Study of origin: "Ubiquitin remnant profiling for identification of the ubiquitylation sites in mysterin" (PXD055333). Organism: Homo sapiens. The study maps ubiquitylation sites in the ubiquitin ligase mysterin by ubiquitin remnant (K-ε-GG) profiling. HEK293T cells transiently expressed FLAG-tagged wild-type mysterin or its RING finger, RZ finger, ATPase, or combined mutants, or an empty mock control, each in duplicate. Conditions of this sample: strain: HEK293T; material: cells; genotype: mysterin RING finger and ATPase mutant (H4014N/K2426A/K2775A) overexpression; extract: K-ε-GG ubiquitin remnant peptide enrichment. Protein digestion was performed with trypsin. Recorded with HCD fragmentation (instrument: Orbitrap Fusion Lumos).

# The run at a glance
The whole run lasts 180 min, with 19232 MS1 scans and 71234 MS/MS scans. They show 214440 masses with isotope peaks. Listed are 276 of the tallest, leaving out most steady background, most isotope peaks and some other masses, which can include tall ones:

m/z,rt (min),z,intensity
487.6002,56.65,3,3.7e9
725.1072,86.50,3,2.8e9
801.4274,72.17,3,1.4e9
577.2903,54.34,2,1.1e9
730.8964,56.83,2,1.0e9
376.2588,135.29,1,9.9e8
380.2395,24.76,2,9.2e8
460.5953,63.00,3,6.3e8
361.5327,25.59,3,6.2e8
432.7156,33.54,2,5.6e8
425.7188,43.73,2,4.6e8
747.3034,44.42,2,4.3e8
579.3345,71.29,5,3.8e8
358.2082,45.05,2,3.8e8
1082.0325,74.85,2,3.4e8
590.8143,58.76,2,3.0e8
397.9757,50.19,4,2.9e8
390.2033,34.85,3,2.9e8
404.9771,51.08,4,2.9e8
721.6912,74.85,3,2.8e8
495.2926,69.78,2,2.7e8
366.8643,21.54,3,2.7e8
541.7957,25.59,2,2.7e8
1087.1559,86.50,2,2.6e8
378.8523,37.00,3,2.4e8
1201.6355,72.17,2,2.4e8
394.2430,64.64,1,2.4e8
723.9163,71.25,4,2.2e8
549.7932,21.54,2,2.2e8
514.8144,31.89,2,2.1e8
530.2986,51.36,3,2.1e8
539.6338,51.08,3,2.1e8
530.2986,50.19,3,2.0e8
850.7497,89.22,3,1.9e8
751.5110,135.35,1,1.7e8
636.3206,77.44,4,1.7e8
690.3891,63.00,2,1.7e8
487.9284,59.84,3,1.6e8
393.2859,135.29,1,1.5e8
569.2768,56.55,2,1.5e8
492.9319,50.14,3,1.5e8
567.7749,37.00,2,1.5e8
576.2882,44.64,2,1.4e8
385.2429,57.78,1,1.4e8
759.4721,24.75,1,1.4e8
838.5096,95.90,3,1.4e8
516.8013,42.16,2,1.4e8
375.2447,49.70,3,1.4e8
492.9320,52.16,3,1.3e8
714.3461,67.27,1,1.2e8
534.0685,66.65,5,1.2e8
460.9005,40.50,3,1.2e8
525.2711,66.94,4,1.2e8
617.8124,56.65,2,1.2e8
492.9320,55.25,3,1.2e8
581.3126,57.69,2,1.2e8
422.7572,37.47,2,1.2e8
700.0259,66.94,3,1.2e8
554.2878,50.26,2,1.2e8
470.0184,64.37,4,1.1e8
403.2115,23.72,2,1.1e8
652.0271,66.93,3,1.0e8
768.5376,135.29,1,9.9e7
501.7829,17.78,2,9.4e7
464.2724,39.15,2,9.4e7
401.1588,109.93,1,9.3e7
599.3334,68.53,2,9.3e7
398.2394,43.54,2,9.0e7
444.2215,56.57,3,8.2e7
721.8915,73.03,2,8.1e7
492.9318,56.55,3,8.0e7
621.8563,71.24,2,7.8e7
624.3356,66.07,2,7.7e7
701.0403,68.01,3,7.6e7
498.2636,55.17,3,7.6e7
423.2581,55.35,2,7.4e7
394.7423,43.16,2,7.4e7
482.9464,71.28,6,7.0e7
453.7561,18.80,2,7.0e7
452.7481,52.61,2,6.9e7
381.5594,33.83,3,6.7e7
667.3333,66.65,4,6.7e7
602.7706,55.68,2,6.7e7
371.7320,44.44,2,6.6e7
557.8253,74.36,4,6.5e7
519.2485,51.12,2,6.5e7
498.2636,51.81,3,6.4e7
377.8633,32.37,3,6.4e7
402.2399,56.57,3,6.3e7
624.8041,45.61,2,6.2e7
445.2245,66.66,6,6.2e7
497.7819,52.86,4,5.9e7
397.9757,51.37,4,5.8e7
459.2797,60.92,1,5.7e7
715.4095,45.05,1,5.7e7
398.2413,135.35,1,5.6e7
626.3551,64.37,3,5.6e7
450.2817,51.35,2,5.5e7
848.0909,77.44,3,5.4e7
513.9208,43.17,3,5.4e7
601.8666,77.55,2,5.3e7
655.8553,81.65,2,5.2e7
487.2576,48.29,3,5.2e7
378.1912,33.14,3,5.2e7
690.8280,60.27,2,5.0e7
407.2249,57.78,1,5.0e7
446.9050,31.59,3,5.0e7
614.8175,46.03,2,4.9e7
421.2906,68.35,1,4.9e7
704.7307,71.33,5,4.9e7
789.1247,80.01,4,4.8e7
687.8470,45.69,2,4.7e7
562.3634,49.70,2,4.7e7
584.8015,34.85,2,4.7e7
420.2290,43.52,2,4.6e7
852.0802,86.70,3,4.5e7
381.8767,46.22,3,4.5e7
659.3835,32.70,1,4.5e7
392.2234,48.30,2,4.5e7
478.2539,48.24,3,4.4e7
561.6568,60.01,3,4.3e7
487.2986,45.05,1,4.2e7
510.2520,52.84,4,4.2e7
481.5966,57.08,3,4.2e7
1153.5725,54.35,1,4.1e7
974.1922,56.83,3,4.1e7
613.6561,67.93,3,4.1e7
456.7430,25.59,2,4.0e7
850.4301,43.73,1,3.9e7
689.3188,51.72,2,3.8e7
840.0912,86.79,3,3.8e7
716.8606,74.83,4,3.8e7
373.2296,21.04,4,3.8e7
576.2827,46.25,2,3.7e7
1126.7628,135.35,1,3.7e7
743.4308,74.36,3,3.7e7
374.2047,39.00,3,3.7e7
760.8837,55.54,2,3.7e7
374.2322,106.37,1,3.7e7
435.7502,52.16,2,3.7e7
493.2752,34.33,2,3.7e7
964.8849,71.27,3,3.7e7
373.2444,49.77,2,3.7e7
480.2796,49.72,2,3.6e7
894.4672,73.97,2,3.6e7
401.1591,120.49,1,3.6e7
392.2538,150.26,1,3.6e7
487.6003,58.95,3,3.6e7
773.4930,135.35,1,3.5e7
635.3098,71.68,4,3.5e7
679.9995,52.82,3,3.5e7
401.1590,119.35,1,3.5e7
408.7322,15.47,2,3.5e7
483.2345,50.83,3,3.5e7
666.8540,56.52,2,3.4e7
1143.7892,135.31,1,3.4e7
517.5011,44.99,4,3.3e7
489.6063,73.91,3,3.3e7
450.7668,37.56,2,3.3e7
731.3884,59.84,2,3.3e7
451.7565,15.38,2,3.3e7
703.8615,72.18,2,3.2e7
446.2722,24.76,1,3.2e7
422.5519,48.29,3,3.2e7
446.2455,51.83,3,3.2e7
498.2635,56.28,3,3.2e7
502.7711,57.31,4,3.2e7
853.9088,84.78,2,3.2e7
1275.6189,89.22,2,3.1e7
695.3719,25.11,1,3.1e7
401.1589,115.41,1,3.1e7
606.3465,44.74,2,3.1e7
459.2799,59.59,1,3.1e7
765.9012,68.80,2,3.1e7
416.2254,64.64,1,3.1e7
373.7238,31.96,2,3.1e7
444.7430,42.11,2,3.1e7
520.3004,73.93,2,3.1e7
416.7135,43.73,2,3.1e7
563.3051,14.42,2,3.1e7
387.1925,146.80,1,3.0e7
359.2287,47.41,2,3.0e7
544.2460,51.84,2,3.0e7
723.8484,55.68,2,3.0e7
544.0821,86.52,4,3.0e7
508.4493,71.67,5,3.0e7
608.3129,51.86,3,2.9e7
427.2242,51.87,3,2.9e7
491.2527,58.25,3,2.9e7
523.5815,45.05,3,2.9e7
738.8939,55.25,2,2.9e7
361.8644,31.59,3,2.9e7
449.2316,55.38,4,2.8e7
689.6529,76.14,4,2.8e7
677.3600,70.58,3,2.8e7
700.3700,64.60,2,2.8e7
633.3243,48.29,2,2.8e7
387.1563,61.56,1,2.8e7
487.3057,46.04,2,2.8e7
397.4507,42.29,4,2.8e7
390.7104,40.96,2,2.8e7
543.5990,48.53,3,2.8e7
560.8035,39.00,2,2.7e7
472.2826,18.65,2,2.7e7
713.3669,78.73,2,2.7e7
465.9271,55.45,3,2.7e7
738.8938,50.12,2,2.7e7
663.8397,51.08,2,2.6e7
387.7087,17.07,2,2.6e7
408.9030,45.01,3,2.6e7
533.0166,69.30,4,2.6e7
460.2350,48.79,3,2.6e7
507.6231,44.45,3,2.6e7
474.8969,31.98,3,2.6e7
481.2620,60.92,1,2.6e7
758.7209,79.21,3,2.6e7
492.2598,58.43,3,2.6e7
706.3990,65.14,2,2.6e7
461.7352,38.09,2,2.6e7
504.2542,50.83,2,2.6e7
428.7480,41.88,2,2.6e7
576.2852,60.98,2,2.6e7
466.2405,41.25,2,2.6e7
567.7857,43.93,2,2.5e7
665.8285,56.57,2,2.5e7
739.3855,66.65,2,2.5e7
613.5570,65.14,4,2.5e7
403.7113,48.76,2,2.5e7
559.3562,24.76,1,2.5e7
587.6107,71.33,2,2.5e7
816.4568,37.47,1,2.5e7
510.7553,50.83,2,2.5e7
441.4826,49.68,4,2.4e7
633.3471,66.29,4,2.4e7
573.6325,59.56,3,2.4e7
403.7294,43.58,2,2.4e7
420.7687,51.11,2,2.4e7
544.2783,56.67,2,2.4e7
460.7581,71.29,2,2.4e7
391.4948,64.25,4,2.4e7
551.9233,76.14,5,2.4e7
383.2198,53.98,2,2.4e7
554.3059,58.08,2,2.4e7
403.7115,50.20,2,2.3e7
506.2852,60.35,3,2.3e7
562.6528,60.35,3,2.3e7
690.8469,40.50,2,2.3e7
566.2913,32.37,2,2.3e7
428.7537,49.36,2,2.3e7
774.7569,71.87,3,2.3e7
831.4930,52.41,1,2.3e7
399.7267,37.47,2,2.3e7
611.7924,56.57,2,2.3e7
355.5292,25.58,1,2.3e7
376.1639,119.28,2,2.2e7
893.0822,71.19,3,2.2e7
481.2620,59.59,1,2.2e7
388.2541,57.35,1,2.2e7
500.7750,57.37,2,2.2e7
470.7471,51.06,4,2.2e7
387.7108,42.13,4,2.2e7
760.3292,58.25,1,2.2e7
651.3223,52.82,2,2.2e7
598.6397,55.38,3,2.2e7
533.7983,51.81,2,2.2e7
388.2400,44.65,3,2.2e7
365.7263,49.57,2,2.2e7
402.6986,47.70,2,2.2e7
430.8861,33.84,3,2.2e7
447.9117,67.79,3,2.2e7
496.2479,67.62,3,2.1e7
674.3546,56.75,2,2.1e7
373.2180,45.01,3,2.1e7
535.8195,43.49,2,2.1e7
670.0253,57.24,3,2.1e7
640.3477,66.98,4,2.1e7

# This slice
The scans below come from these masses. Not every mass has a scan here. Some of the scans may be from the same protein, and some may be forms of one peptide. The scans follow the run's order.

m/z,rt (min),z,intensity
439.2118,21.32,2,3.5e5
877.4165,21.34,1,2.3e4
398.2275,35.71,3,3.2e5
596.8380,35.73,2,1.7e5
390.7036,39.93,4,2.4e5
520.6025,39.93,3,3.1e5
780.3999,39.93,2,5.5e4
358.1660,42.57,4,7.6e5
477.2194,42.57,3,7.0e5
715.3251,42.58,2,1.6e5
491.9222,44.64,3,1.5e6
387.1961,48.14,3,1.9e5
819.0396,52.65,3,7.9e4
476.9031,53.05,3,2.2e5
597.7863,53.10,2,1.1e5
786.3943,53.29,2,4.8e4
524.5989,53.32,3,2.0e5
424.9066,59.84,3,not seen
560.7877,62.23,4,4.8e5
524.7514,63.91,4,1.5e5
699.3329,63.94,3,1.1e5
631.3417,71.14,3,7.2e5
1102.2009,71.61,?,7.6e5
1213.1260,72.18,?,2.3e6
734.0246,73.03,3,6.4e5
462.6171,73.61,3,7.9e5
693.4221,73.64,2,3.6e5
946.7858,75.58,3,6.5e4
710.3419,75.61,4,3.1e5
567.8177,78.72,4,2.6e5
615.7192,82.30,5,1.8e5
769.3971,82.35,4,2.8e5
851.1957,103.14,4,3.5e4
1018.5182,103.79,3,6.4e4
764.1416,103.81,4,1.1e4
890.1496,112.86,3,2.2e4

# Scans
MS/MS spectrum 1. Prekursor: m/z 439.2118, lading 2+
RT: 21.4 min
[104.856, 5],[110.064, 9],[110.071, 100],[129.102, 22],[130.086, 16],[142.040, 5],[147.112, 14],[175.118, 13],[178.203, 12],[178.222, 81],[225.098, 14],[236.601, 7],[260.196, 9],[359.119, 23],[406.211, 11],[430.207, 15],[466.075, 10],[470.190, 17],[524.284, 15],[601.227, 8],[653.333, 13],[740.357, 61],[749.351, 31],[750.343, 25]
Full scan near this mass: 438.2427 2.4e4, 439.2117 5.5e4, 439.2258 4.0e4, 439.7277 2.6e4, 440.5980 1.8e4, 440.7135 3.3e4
Assignment: HSETFTR 0.98
Annotated peaks: 110.071 -> H immonium | 740.357 -> y6+ | 524.284 -> y4+ | 430.207 -> p-H2O++ | 225.098 -> b2+ | 653.333 -> y5+ | 175.118 -> y1+ | 406.211 -> y3-NH3+

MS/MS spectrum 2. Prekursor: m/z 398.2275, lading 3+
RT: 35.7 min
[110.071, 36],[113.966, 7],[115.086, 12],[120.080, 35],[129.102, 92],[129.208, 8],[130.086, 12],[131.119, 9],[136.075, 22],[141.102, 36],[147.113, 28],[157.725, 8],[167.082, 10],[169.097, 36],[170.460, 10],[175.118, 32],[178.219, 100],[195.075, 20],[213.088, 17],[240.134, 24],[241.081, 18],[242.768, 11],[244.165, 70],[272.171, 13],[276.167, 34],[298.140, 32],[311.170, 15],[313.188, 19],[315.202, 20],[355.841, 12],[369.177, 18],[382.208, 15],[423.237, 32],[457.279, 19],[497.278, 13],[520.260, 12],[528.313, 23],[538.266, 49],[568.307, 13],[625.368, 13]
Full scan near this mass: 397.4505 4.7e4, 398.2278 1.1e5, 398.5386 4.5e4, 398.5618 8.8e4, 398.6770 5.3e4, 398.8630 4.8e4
Assignment: AKPAEAPAAAAPK 0.99
Annotated peaks: 129.102 -> y1-H2O+ | 244.165 -> y2+ | 298.140 -> internal-PAE | 147.113 -> y1+ | 240.134 -> b5-H2O++ | 528.313 -> y6+ | 315.202 -> y3+ | 313.188 -> y7++ | 457.279 -> y5+ | 369.177 -> internal-PAEA | 382.208 -> internal-PAAAA | 311.170 -> internal-APAA | 497.278 -> b5+ | 625.368 -> y7+ | 568.307 -> b6+ | 130.086 -> y1-NH3+

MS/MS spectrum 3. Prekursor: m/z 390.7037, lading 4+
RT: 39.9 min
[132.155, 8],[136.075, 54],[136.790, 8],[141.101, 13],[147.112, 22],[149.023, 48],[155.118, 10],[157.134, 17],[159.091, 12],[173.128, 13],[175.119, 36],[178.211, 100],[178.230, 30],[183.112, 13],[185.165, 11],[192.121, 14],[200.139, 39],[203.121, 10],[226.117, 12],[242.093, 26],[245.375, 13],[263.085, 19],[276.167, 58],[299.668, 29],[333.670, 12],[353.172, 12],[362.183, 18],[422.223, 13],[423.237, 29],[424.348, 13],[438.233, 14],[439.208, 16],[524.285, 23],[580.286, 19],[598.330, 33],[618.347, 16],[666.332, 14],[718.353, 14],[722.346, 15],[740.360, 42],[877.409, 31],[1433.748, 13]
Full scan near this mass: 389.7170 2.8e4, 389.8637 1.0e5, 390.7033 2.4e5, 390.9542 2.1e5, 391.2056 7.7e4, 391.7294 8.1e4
Against scan 1, this peptide measures about 682.38 Da heavier. The peaks in common include that scan's y1+, y4+ and y6+.
Assignment: NLVNK(gg)HSETFTR 0.99
Annotated peaks: 276.167 -> y2+ | 740.360 -> y6+ | 200.139 -> a2+ | 175.119 -> y1+ | 877.409 -> y7+ | 423.237 -> y3+ | 524.285 -> y4+ | 439.208 -> y7++ | 722.346 -> y6-H2O+

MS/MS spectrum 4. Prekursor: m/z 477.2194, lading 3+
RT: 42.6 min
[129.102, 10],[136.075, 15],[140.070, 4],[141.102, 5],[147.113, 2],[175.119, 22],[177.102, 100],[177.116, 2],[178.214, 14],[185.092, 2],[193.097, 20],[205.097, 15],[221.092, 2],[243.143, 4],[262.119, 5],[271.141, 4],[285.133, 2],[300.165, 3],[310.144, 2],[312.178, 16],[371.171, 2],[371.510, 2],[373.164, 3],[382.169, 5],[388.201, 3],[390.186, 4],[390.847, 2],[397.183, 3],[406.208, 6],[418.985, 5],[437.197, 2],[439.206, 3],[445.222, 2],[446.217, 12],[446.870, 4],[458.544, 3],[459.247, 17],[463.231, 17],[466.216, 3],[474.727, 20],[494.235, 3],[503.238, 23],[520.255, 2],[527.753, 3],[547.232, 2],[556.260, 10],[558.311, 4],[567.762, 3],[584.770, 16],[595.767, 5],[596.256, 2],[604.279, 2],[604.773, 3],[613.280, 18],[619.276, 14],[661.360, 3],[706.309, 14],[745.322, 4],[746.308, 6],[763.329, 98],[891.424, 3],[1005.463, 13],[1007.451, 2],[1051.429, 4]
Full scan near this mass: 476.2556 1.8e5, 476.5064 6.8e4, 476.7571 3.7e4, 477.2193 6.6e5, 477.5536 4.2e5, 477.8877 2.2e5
Assignment: GFGYK(gg)GSC(cam)FHR 0.99
Annotated peaks: 177.102 -> a2+ | 763.329 -> y6+ | 503.238 -> y7++ | 175.119 -> y1+ | 193.097 -> internal-GY-CO | 613.280 -> y9++ | 463.231 -> internal-GYK(gg) | 459.247 -> y3+ | 312.178 -> y2+ | 584.770 -> y8++ | 205.097 -> b2+ | 136.075 -> Y immonium | 706.309 -> y5+ | 619.276 -> y4+ | 1005.463 -> y7+ | 746.308 -> y6-NH3+ | 406.208 -> internal-YK(gg) | 382.169 -> y6++ | 262.119 -> b3+ | 745.322 -> y6-H2O+ | 300.165 -> internal-K(gg)G | 604.773 -> y9-NH3++ | 373.164 -> y6-H2O++ | 494.235 -> y7-H2O++ | 397.183 -> b7-H2O++ | 604.279 -> y9-H2O++ | 285.133 -> internal-FH | 547.232 -> internal-K(gg)GSC(cam) | 310.144 -> y4++ | 520.255 -> internal-GYK(gg)G | 221.092 -> internal-GY

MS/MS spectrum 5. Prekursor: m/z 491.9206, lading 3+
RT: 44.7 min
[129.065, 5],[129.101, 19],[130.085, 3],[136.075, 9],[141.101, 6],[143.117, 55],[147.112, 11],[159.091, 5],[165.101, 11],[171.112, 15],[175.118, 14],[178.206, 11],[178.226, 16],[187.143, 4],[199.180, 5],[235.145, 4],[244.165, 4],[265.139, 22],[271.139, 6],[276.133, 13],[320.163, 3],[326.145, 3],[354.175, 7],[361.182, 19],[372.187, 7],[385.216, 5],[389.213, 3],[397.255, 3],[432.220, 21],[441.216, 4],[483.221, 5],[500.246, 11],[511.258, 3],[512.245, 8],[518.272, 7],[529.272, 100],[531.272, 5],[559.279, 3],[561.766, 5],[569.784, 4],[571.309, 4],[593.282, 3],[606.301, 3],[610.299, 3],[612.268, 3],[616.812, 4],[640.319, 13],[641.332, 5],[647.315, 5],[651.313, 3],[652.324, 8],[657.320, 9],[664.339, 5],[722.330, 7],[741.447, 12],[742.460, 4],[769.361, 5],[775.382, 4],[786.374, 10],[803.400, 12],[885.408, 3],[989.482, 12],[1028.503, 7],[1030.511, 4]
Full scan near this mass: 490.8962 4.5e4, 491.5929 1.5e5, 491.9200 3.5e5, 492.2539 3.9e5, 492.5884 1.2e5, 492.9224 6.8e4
Assignment: GLFQK(gg)EQPAGER 0.99
Annotated peaks: 529.272 -> y5+ | 143.117 -> a2+ | 265.139 -> y5++ | 432.220 -> y4+ | 361.182 -> y3+ | 171.112 -> b2+ | 175.118 -> y1+ | 276.133 -> internal-FQ | 500.246 -> internal-QK(gg)E | 786.374 -> y7+ | 657.320 -> y6+ | 512.245 -> y5-NH3+ | 652.324 -> y10++ | 1028.503 -> y8+ | 372.187 -> internal-K(gg)E | 354.175 -> internal-QPAG | 518.272 -> internal-FQK(gg) | 129.065 -> internal-AG | 647.315 -> internal-FQK(gg)E | 569.784 -> y9-H2O++ | 511.258 -> y5-H2O+ | 320.163 -> y6-H2O++

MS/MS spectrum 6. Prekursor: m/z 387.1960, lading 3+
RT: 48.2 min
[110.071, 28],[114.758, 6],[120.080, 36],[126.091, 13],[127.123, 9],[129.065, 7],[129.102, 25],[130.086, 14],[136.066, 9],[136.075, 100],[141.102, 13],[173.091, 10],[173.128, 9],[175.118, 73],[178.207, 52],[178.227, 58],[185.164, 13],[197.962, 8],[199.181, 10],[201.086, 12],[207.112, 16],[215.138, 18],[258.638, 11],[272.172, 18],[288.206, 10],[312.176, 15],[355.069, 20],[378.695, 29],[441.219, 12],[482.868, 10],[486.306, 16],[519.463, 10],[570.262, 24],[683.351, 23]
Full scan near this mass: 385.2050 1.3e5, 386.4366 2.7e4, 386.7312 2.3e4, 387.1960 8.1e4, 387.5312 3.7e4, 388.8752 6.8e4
Assignment: YAELLEEHR 0.85
Annotated peaks: 136.075 -> Y immonium | 175.118 -> y1+ | 110.071 -> H immonium | 570.262 -> y4+ | 683.351 -> y5+ | 207.112 -> a2+ | 312.176 -> y2+ | 441.219 -> y3+

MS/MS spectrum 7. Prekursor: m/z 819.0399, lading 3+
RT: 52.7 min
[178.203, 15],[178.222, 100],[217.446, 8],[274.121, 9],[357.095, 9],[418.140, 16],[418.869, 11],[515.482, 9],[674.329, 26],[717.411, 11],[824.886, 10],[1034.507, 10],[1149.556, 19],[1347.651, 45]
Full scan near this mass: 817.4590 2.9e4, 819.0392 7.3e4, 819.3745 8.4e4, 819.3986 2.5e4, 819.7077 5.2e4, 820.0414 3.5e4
Assignment: IC(cam)EQFEAETPTDSETTQK(gg)AR 0.90
Annotated peaks: 1347.651 -> y11+ | 674.329 -> y11++ | 1149.556 -> y9+ | 418.140 -> internal-C(cam)EQ | 717.411 -> y5+ | 824.886 -> y14++ | 1034.507 -> y8+ | 274.121 -> b2+

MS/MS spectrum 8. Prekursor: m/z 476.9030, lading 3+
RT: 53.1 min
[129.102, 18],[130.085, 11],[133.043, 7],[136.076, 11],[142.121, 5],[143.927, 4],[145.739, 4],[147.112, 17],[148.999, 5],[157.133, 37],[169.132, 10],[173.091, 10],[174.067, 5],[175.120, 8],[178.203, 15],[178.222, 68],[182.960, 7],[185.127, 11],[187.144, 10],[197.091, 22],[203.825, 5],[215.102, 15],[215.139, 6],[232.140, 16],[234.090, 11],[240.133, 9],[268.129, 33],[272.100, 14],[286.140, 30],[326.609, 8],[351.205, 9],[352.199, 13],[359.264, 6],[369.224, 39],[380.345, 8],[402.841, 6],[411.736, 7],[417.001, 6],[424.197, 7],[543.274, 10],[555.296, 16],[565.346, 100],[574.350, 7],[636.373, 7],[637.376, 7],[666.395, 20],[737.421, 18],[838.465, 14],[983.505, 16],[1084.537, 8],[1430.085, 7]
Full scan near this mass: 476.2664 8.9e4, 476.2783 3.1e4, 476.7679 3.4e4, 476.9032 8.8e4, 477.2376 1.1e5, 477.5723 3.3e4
Assignment: ALC(cam)TGEK(gg)GFGFK 0.99
Annotated peaks: 157.133 -> a2+ | 129.102 -> y1-H2O+ | 147.112 -> y1+ | 555.296 -> y5+ | 983.505 -> y8+ | 130.085 -> y1-NH3+ | 185.127 -> b2+ | 351.205 -> y3+ | 1084.537 -> y9+ | 133.043 -> C(cam) immonium

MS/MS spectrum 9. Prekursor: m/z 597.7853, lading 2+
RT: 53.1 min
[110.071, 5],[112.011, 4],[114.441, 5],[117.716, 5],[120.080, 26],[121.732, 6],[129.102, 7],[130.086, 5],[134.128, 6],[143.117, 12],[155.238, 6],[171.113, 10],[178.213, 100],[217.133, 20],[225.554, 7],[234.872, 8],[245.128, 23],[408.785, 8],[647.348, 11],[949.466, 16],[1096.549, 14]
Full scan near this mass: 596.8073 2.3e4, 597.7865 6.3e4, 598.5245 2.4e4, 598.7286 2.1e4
Assignment: unknown

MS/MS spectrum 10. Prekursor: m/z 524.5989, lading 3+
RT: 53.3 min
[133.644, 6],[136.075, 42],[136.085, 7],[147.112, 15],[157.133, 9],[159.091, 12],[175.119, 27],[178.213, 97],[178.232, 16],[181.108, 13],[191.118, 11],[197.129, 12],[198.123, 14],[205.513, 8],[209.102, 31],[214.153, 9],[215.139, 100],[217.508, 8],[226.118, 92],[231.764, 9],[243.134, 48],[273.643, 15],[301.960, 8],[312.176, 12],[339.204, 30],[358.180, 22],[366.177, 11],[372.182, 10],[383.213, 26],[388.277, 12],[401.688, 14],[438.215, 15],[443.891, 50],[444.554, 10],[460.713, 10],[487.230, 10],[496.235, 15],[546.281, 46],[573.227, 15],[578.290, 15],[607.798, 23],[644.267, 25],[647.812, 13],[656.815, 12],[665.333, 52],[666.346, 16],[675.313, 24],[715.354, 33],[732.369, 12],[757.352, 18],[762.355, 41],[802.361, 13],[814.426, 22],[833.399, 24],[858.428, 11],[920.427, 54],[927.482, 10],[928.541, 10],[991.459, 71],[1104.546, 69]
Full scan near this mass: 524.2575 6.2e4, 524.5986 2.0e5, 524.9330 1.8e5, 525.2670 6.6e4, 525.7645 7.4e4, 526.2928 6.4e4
Assignment: LEPQIASASEYAHR 0.99
Annotated peaks: 215.139 -> a2+ | 226.118 -> internal-PQ | 991.459 -> y9+ | 1104.546 -> y10+ | 920.427 -> y8+ | 665.333 -> y12++ | 443.891 -> y12+++ | 243.134 -> b2+ | 546.281 -> y4+ | 136.075 -> Y immonium | 762.355 -> y6+ | 339.204 -> internal-PQI | 175.119 -> y1+ | 383.213 -> y3+ | 833.399 -> y7+ | 675.313 -> y5+ | 607.798 -> y11-H2O++ | 496.235 -> y9++ | 273.643 -> y4++ | 198.123 -> internal-PQ-CO | 656.815 -> y12-NH3++ | 312.176 -> y2+ | 460.713 -> y8++ | 487.230 -> y9-H2O++
Likely also present: HAFGC(cam)ALVHTSGWK, 3+, precursor 524.26. Ions: 147.112 -> y1+ | 209.102 -> b2+ | 573.227 -> b5+ | 578.290 -> y5+ | 715.354 -> y6+ | 814.426 -> y7+

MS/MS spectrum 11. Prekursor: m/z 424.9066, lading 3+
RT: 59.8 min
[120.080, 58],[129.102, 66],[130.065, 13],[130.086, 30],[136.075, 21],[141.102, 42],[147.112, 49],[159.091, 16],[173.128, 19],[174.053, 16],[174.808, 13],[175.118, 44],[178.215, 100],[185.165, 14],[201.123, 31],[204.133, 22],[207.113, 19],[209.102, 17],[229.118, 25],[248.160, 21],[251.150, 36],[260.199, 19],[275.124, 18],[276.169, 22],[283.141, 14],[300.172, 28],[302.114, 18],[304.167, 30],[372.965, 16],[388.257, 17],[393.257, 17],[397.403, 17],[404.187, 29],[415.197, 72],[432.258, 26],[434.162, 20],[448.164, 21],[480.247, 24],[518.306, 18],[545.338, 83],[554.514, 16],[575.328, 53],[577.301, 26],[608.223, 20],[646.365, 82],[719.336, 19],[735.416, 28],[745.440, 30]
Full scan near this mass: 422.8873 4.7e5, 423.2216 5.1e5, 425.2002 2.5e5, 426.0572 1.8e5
Assignment: LWDLVAGK(gg)TR 0.99
Annotated peaks: 646.365 -> y5+ | 415.197 -> b3+ | 575.328 -> y4+ | 175.118 -> y1+ | 745.440 -> y6+ | 300.172 -> b2+ | 276.169 -> y2+ | 518.306 -> y3+ | 159.091 -> W immonium

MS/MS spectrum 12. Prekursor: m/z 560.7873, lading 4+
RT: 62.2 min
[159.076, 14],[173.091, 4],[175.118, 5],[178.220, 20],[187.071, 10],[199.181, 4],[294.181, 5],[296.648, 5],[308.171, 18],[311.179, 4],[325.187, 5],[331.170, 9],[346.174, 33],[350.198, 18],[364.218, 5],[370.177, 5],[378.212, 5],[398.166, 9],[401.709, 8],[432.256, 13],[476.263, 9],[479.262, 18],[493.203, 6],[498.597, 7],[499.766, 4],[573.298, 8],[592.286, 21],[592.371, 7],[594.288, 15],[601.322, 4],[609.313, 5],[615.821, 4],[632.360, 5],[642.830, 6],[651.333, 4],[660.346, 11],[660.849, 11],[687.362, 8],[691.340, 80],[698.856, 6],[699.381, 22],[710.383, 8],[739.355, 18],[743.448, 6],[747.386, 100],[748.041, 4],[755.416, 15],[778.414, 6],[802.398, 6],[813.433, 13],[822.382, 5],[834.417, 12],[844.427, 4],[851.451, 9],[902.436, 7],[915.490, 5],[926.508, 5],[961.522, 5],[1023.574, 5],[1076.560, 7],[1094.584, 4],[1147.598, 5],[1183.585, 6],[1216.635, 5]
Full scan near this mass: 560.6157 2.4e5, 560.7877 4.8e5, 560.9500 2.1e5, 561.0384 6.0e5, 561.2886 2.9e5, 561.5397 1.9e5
Assignment: IGHPAPNFK(gg)ATAVMPDGQFK 0.99
Annotated peaks: 747.386 -> p+++ | 691.340 -> y6+ | 346.174 -> y6++ | 308.171 -> b3+ | 479.262 -> y4+ | 594.288 -> y5+ | 834.417 -> b8+ | 660.849 -> b12++ isotope | 660.346 -> b12++ | 476.263 -> b5+ | 398.166 -> internal-PDGQ | 687.362 -> b7+ | 1076.560 -> b9+ | 822.382 -> y7+ | 294.181 -> y2+ | 1147.598 -> b10+ | 615.821 -> b11-H2O++

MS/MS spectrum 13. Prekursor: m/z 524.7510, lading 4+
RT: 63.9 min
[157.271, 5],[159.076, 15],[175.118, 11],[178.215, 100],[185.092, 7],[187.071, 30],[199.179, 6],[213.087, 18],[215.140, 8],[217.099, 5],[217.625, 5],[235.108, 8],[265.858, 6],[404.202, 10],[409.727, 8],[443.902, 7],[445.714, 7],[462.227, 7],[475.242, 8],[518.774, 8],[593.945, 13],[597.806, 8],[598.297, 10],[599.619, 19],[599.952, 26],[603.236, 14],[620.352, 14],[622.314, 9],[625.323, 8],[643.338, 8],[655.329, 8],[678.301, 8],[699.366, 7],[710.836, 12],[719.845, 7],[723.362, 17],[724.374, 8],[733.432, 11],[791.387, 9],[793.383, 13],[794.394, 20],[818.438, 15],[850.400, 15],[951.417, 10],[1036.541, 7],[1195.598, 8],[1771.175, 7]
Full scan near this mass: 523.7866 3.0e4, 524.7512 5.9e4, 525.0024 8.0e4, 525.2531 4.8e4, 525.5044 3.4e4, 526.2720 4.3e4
Assignment: GELPDFQDGTK(gg)ATFHYR 0.99
Annotated peaks: 187.071 -> b2+ | 599.952 -> y14+++ isotope | 794.394 -> y6+ | 599.619 -> y14+++ | 723.362 -> y5+ | 850.400 -> y13++ | 159.076 -> a2+ | 710.836 -> y11-NH3++ | 175.118 -> y1+ | 622.314 -> y4+ | 655.329 -> y10++ | 475.242 -> y3+ | 597.806 -> y9++ | 518.774 -> y7++ | 1036.541 -> y7+

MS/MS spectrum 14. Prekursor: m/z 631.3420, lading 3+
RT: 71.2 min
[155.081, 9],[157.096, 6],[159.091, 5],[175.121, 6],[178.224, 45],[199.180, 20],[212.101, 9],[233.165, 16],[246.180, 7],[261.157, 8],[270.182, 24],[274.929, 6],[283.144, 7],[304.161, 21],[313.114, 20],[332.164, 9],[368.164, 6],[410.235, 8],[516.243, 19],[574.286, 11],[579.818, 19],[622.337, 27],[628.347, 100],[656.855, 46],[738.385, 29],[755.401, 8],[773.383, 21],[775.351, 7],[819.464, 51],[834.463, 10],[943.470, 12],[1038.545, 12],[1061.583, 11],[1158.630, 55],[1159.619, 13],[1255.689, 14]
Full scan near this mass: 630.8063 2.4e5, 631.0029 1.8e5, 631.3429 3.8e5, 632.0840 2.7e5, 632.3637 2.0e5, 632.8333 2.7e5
Assignment: GVLFYGPPGC(cam)GKTLLAK(gg) 0.95
Annotated peaks: 628.347 -> y11++ | 1158.630 -> y10+ | 656.855 -> y12++ | 738.385 -> y13++ | 270.182 -> b3+ | 579.818 -> y10++ | 1255.689 -> y11+ | 1061.583 -> y9+ | 155.081 -> internal-GP | 261.157 -> y1+ | 157.096 -> b2+

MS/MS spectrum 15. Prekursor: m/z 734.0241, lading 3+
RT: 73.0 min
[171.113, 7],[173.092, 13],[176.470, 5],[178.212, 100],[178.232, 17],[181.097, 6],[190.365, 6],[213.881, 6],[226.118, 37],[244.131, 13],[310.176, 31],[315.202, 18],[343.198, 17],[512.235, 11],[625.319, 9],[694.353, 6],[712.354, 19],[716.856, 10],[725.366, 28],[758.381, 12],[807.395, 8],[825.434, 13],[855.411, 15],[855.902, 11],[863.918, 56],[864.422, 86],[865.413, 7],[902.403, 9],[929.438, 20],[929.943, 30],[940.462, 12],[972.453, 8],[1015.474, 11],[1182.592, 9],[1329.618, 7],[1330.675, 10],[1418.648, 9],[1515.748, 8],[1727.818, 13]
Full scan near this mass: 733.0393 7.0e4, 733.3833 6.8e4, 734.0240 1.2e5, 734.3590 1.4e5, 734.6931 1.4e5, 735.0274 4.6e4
Assignment: ATAVMPDGQFK(gg)DISLSDYK 0.99
Annotated peaks: 864.422 -> y14++ isotope | 863.918 -> y14++ | 226.118 -> b3-H2O+ | 310.176 -> y2+ | 929.943 -> y15++ isotope | 929.438 -> y15++ | 712.354 -> y6+ | 315.202 -> a4+ | 343.198 -> b4+ | 855.411 -> y14-NH3++ | 825.434 -> y7+ | 173.092 -> b2+ | 244.131 -> b3+ | 940.462 -> y8+ | 512.235 -> y4+ | 1182.592 -> y9+ | 625.319 -> y5+

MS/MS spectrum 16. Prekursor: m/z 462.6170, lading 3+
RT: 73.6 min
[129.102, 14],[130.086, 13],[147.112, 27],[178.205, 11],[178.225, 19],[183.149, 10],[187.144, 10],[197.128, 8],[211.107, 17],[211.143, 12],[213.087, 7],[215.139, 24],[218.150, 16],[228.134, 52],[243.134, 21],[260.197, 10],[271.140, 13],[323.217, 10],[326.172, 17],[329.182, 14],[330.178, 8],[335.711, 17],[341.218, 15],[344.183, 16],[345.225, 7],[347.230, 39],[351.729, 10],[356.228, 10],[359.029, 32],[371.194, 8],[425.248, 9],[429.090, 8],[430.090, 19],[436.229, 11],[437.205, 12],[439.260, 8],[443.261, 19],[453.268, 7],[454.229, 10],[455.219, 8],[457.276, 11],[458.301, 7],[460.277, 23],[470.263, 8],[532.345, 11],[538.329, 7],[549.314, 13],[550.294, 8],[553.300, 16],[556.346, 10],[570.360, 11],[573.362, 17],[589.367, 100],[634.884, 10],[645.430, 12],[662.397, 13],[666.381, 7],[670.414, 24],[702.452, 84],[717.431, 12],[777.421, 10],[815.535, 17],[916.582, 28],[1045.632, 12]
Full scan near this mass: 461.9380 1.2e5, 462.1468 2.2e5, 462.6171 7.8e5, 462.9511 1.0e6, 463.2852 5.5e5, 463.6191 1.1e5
Assignment: VQLETIIK(gg)SLK 0.99
Annotated peaks: 589.367 -> y4+ | 702.452 -> y5+ | 228.134 -> b2+ | 347.230 -> y3+ | 916.582 -> y7+ | 147.112 -> y1+ | 215.139 -> internal-TI | 243.134 -> internal-LE | 443.261 -> internal-IK(gg)S | 211.107 -> b2-NH3+ | 326.172 -> internal-LET-H2O | 815.535 -> y6+ | 553.300 -> b5-H2O+ | 344.183 -> internal-LET | 341.218 -> b3+ | 129.102 -> y1-H2O+ | 130.086 -> y1-NH3+ | 1045.632 -> y8+ | 570.360 -> internal-TIIK(gg) | 260.197 -> y2+ | 634.884 -> y10-H2O++ | 356.228 -> internal-IK(gg) | 351.729 -> y5++ | 187.144 -> internal-TI-CO | 556.346 -> internal-IIK(gg)S | 425.248 -> internal-IK(gg)S-H2O | 330.178 -> internal-K(gg)S | 371.194 -> internal-QLE | 197.128 -> internal-TI-H2O | 470.263 -> b4+ | 666.381 -> b6-H2O+

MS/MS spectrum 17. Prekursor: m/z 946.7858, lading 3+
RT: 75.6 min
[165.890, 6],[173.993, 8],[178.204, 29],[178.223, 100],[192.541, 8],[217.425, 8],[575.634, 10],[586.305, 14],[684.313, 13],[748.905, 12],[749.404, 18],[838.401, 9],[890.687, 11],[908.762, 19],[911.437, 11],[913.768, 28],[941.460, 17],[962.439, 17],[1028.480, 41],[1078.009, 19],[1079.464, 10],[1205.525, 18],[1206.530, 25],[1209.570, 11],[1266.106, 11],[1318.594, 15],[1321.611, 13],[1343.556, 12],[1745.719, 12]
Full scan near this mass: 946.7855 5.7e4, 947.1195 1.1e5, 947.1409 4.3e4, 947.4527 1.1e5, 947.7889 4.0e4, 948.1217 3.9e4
Assignment: VPNC(cam)NVVPHFNK(gg)IQDFNDTFYR 0.90
Annotated peaks: 1028.480 -> y15++ | 913.768 -> y21+++ | 1206.530 -> y9+ isotope | 1078.009 -> y16++ | 1205.525 -> y9+ | 962.439 -> y7+ | 1318.594 -> y10+ | 586.305 -> y4+ | 684.313 -> b6+ | 1321.611 -> y20++ | 911.437 -> y13++

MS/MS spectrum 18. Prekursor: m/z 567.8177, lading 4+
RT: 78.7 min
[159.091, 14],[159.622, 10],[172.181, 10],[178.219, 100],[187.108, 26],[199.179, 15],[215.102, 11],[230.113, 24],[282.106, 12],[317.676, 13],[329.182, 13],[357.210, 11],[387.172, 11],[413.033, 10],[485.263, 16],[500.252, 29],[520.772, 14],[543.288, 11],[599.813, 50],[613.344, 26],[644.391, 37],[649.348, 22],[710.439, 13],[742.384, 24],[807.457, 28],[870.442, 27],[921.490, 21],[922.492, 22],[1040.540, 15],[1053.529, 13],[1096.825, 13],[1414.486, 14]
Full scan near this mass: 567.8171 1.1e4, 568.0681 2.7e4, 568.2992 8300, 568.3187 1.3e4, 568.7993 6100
Assignment: QQFLLK(gg)VVSAAVQAQHSATK 0.90
Annotated peaks: 599.813 -> y12++ | 500.252 -> b4-NH3+ | 870.442 -> y8+ | 230.113 -> internal-SAA | 742.384 -> y7+ | 649.348 -> y13++ | 485.263 -> y9++ | 1040.540 -> y10+ | 520.772 -> y10++ | 329.182 -> internal-VSAA | 543.288 -> y5+ | 387.172 -> b3-NH3+ | 357.210 -> internal-VVSA

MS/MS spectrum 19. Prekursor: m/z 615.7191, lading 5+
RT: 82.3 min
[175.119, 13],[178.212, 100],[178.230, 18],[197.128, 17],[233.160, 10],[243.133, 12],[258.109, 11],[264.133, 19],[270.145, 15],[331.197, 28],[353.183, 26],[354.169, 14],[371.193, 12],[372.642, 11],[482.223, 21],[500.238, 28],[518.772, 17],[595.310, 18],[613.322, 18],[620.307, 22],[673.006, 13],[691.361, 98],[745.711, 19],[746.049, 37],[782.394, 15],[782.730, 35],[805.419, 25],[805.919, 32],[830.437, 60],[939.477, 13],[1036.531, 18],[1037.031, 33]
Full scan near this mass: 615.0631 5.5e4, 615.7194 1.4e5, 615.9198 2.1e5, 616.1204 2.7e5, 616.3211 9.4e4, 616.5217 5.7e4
Assignment: ELQELVQYPVEHPDK(gg)FLKFGMTPSK 0.65; or ELQELVQYPVEHPDKFLK(gg)FGMTPSK 0.20
Same sequence; the site is what is uncertain.
Annotated peaks (top candidate): 691.361 -> y17+++ | 746.049 -> y18+++ isotope | 1037.031 -> y17++ isotope | 805.919 -> y13++ isotope | 500.238 -> b4+ | 331.197 -> y3+ | 353.183 -> b3-H2O+ | 805.419 -> y13++ | 620.307 -> y6+ | 482.223 -> b4-H2O+ | 745.711 -> y18+++ | 613.322 -> b5+ | 1036.531 -> y17++ | 595.310 -> b5-H2O+ | 197.128 -> internal-PV | 354.169 -> b3-NH3+ | 243.133 -> b2+ | 371.193 -> b3+ | 258.109 -> internal-QE

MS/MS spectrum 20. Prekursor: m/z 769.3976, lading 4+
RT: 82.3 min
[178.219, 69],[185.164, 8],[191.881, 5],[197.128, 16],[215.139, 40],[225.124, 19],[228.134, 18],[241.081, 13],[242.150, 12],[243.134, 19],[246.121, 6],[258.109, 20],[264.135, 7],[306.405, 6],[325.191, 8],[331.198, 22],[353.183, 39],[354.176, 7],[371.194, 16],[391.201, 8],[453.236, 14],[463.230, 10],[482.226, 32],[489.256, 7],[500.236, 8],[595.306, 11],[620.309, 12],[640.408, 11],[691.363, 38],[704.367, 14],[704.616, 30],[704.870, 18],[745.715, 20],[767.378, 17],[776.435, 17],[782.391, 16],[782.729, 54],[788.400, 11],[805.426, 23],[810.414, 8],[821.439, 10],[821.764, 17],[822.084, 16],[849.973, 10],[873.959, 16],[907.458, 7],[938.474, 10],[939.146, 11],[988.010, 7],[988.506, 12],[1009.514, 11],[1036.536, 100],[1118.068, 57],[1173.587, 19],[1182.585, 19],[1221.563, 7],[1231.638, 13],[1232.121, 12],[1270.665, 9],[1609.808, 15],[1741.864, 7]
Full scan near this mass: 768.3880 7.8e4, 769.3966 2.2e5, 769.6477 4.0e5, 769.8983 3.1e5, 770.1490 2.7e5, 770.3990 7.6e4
Assignment: ELQELVQYPVEHPDKFLK(gg)FGMTPSK 0.95
Annotated peaks: 1036.536 -> y17++ | 1118.068 -> y18++ | 215.139 -> a2+ | 353.183 -> b3-H2O+ | 691.363 -> y17+++ | 482.226 -> b4-H2O+ | 805.426 -> y13++ | 331.198 -> y3+ | 258.109 -> internal-QE | 745.715 -> y18+++ | 1173.587 -> y19-NH3++ | 225.124 -> b2-H2O+ | 243.134 -> b2+ | 228.134 -> internal-VQ | 767.378 -> y7+ | 371.194 -> b3+ | 197.128 -> internal-PV | 873.959 -> y14++ | 1231.638 -> y20++ | 242.150 -> internal-LQ | 620.309 -> y6+ | 988.506 -> y16++ isotope | 788.400 -> y19+++ | 595.306 -> b5-H2O+ | 1009.514 -> y8+ | 938.474 -> y15++ | 463.230 -> internal-PVEH | 500.236 -> b4+ | 391.201 -> internal-VQY | 988.010 -> y16++

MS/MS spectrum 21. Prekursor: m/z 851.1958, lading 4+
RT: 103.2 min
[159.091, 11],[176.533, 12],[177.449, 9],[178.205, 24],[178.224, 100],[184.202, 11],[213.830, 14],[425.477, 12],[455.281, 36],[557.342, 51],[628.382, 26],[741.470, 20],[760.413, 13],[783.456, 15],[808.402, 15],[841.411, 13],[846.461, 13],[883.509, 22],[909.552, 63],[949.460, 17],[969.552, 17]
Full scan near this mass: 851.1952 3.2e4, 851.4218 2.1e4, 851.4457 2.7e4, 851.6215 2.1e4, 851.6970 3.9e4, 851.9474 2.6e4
Assignment: AHAAVWNAQEAQADFAK(gg)VLELDPALAPVVSR 0.60
Annotated peaks: 909.552 -> y9+ | 557.342 -> y5+ | 455.281 -> y9++ | 628.382 -> y6+ | 741.470 -> y7+ | 949.460 -> b9+ | 159.091 -> W immonium

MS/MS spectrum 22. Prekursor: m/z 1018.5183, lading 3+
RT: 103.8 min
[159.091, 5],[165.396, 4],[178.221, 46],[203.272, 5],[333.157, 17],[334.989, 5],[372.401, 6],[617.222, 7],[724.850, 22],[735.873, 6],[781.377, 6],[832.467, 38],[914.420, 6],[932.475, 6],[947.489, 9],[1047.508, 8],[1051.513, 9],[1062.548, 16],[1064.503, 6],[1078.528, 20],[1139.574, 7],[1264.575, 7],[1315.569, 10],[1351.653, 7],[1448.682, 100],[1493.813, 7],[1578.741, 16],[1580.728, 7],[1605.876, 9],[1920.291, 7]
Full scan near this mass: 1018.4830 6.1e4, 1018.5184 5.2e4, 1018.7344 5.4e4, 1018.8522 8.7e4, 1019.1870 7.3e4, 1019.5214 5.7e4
Assignment: NAFFK(gg)DLTSIQLLPSGEMDPNFISVR 0.90
Annotated peaks: 1448.682 -> y13+ | 832.467 -> y7+ | 724.850 -> y13++ | 1078.528 -> y9+ | 333.157 -> b3+ | 1605.876 -> b13+ | 947.489 -> y8+ | 1051.513 -> b8+ | 1351.653 -> y12+ | 617.222 -> internal-PSGEMD | 1264.575 -> y11+ | 932.475 -> b7-H2O+ | 781.377 -> y14++

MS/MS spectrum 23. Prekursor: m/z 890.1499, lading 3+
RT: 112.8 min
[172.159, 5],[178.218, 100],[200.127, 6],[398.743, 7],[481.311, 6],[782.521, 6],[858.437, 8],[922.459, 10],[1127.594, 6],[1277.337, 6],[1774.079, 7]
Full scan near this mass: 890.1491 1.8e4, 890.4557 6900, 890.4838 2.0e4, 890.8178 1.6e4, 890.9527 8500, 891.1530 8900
Assignment: VLTTALLLQAGSALANYIHFSSYSK 0.60
Annotated peaks: 922.459 -> y17++ | 858.437 -> y16++ | 1127.594 -> y21++

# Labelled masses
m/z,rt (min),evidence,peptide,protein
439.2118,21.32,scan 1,HSETFTR,COPS3
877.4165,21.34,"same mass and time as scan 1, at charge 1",HSETFTR,COPS3
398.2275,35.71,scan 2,AKPAEAPAAAAPK,DLST
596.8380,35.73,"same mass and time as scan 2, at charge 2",AKPAEAPAAAAPK,DLST
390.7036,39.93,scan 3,NLVNK(gg)HSETFTR,COPS3
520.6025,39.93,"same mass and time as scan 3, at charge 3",NLVNK(gg)HSETFTR,COPS3
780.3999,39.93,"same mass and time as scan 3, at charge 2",NLVNK(gg)HSETFTR,COPS3
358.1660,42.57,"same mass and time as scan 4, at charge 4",GFGYK(gg)GSC(cam)FHR,PPIA
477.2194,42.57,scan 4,GFGYK(gg)GSC(cam)FHR,PPIA
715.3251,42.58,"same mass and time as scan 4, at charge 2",GFGYK(gg)GSC(cam)FHR,PPIA
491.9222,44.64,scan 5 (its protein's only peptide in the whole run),GLFQK(gg)EQPAGER,TM7SF3 (rests on one peptide)
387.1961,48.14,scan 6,YAELLEEHR,TXLNA
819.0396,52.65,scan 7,IC(cam)EQFEAETPTDSETTQK(gg)AR,PEX19
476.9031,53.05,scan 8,ALC(cam)TGEK(gg)GFGFK,RANBP2
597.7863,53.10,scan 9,not assigned,-
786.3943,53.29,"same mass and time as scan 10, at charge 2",LEPQIASASEYAHR,PLIN3
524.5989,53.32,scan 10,LEPQIASASEYAHR,PLIN3
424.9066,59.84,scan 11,LWDLVAGK(gg)TR,PLRG1
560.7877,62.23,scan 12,IGHPAPNFK(gg)ATAVMPDGQFK,PRDX1
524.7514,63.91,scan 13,GELPDFQDGTK(gg)ATFHYR,AIP
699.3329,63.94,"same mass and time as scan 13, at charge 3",GELPDFQDGTK(gg)ATFHYR,AIP
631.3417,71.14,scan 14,GVLFYGPPGC(cam)GKTLLAK(gg),VCP
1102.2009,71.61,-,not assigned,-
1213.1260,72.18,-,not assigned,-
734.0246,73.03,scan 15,ATAVMPDGQFK(gg)DISLSDYK,PRDX1
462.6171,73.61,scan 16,VQLETIIK(gg)SLK,EPS15L1
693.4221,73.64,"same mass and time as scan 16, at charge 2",VQLETIIK(gg)SLK,EPS15L1
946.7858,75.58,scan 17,VPNC(cam)NVVPHFNK(gg)IQDFNDTFYR,UBA3
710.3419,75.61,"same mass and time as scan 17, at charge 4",VPNC(cam)NVVPHFNK(gg)IQDFNDTFYR,UBA3
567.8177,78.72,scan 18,QQFLLK(gg)VVSAAVQAQHSATK,RAB3GAP2
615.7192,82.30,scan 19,ELQELVQYPVEHPDK(gg)FLKFGMTPSK (site uncertain),VCP
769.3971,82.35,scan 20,ELQELVQYPVEHPDKFLK(gg)FGMTPSK,VCP
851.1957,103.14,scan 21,AHAAVWNAQEAQADFAK(gg)VLELDPALAPVVSR (uncertain),"AIP, if the peptide is right"
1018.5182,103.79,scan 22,NAFFK(gg)DLTSIQLLPSGEMDPNFISVR,RAB3GAP2
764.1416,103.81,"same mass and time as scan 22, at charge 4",NAFFK(gg)DLTSIQLLPSGEMDPNFISVR,RAB3GAP2
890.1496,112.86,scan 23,VLTTALLLQAGSALANYIHFSSYSK (uncertain),"GPR180, if the peptide is right"

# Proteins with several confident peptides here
- Scans 1 and 3: 2 peptides of COP9 signalosome complex subunit 3 (COPS3, Q9UNS2). These scans cover residues 277-288 of its 423 residues.
- Scans 12 and 15: 2 peptides of Peroxiredoxin-1 (PRDX1, Q06830). These scans cover residues 8-35 of its 199 residues.
- Scans 14, 19 and 20: 2 peptides of Transitional endoplasmic reticulum ATPase (VCP, P55072). These scans cover residues 488-529 of its 806 residues.
- Scans 18 and 22: 2 peptides of Rab3 GTPase-activating protein non-catalytic subunit (RAB3GAP2, Q9H2M9). These scans cover residues 1188-1233 of its 1393 residues.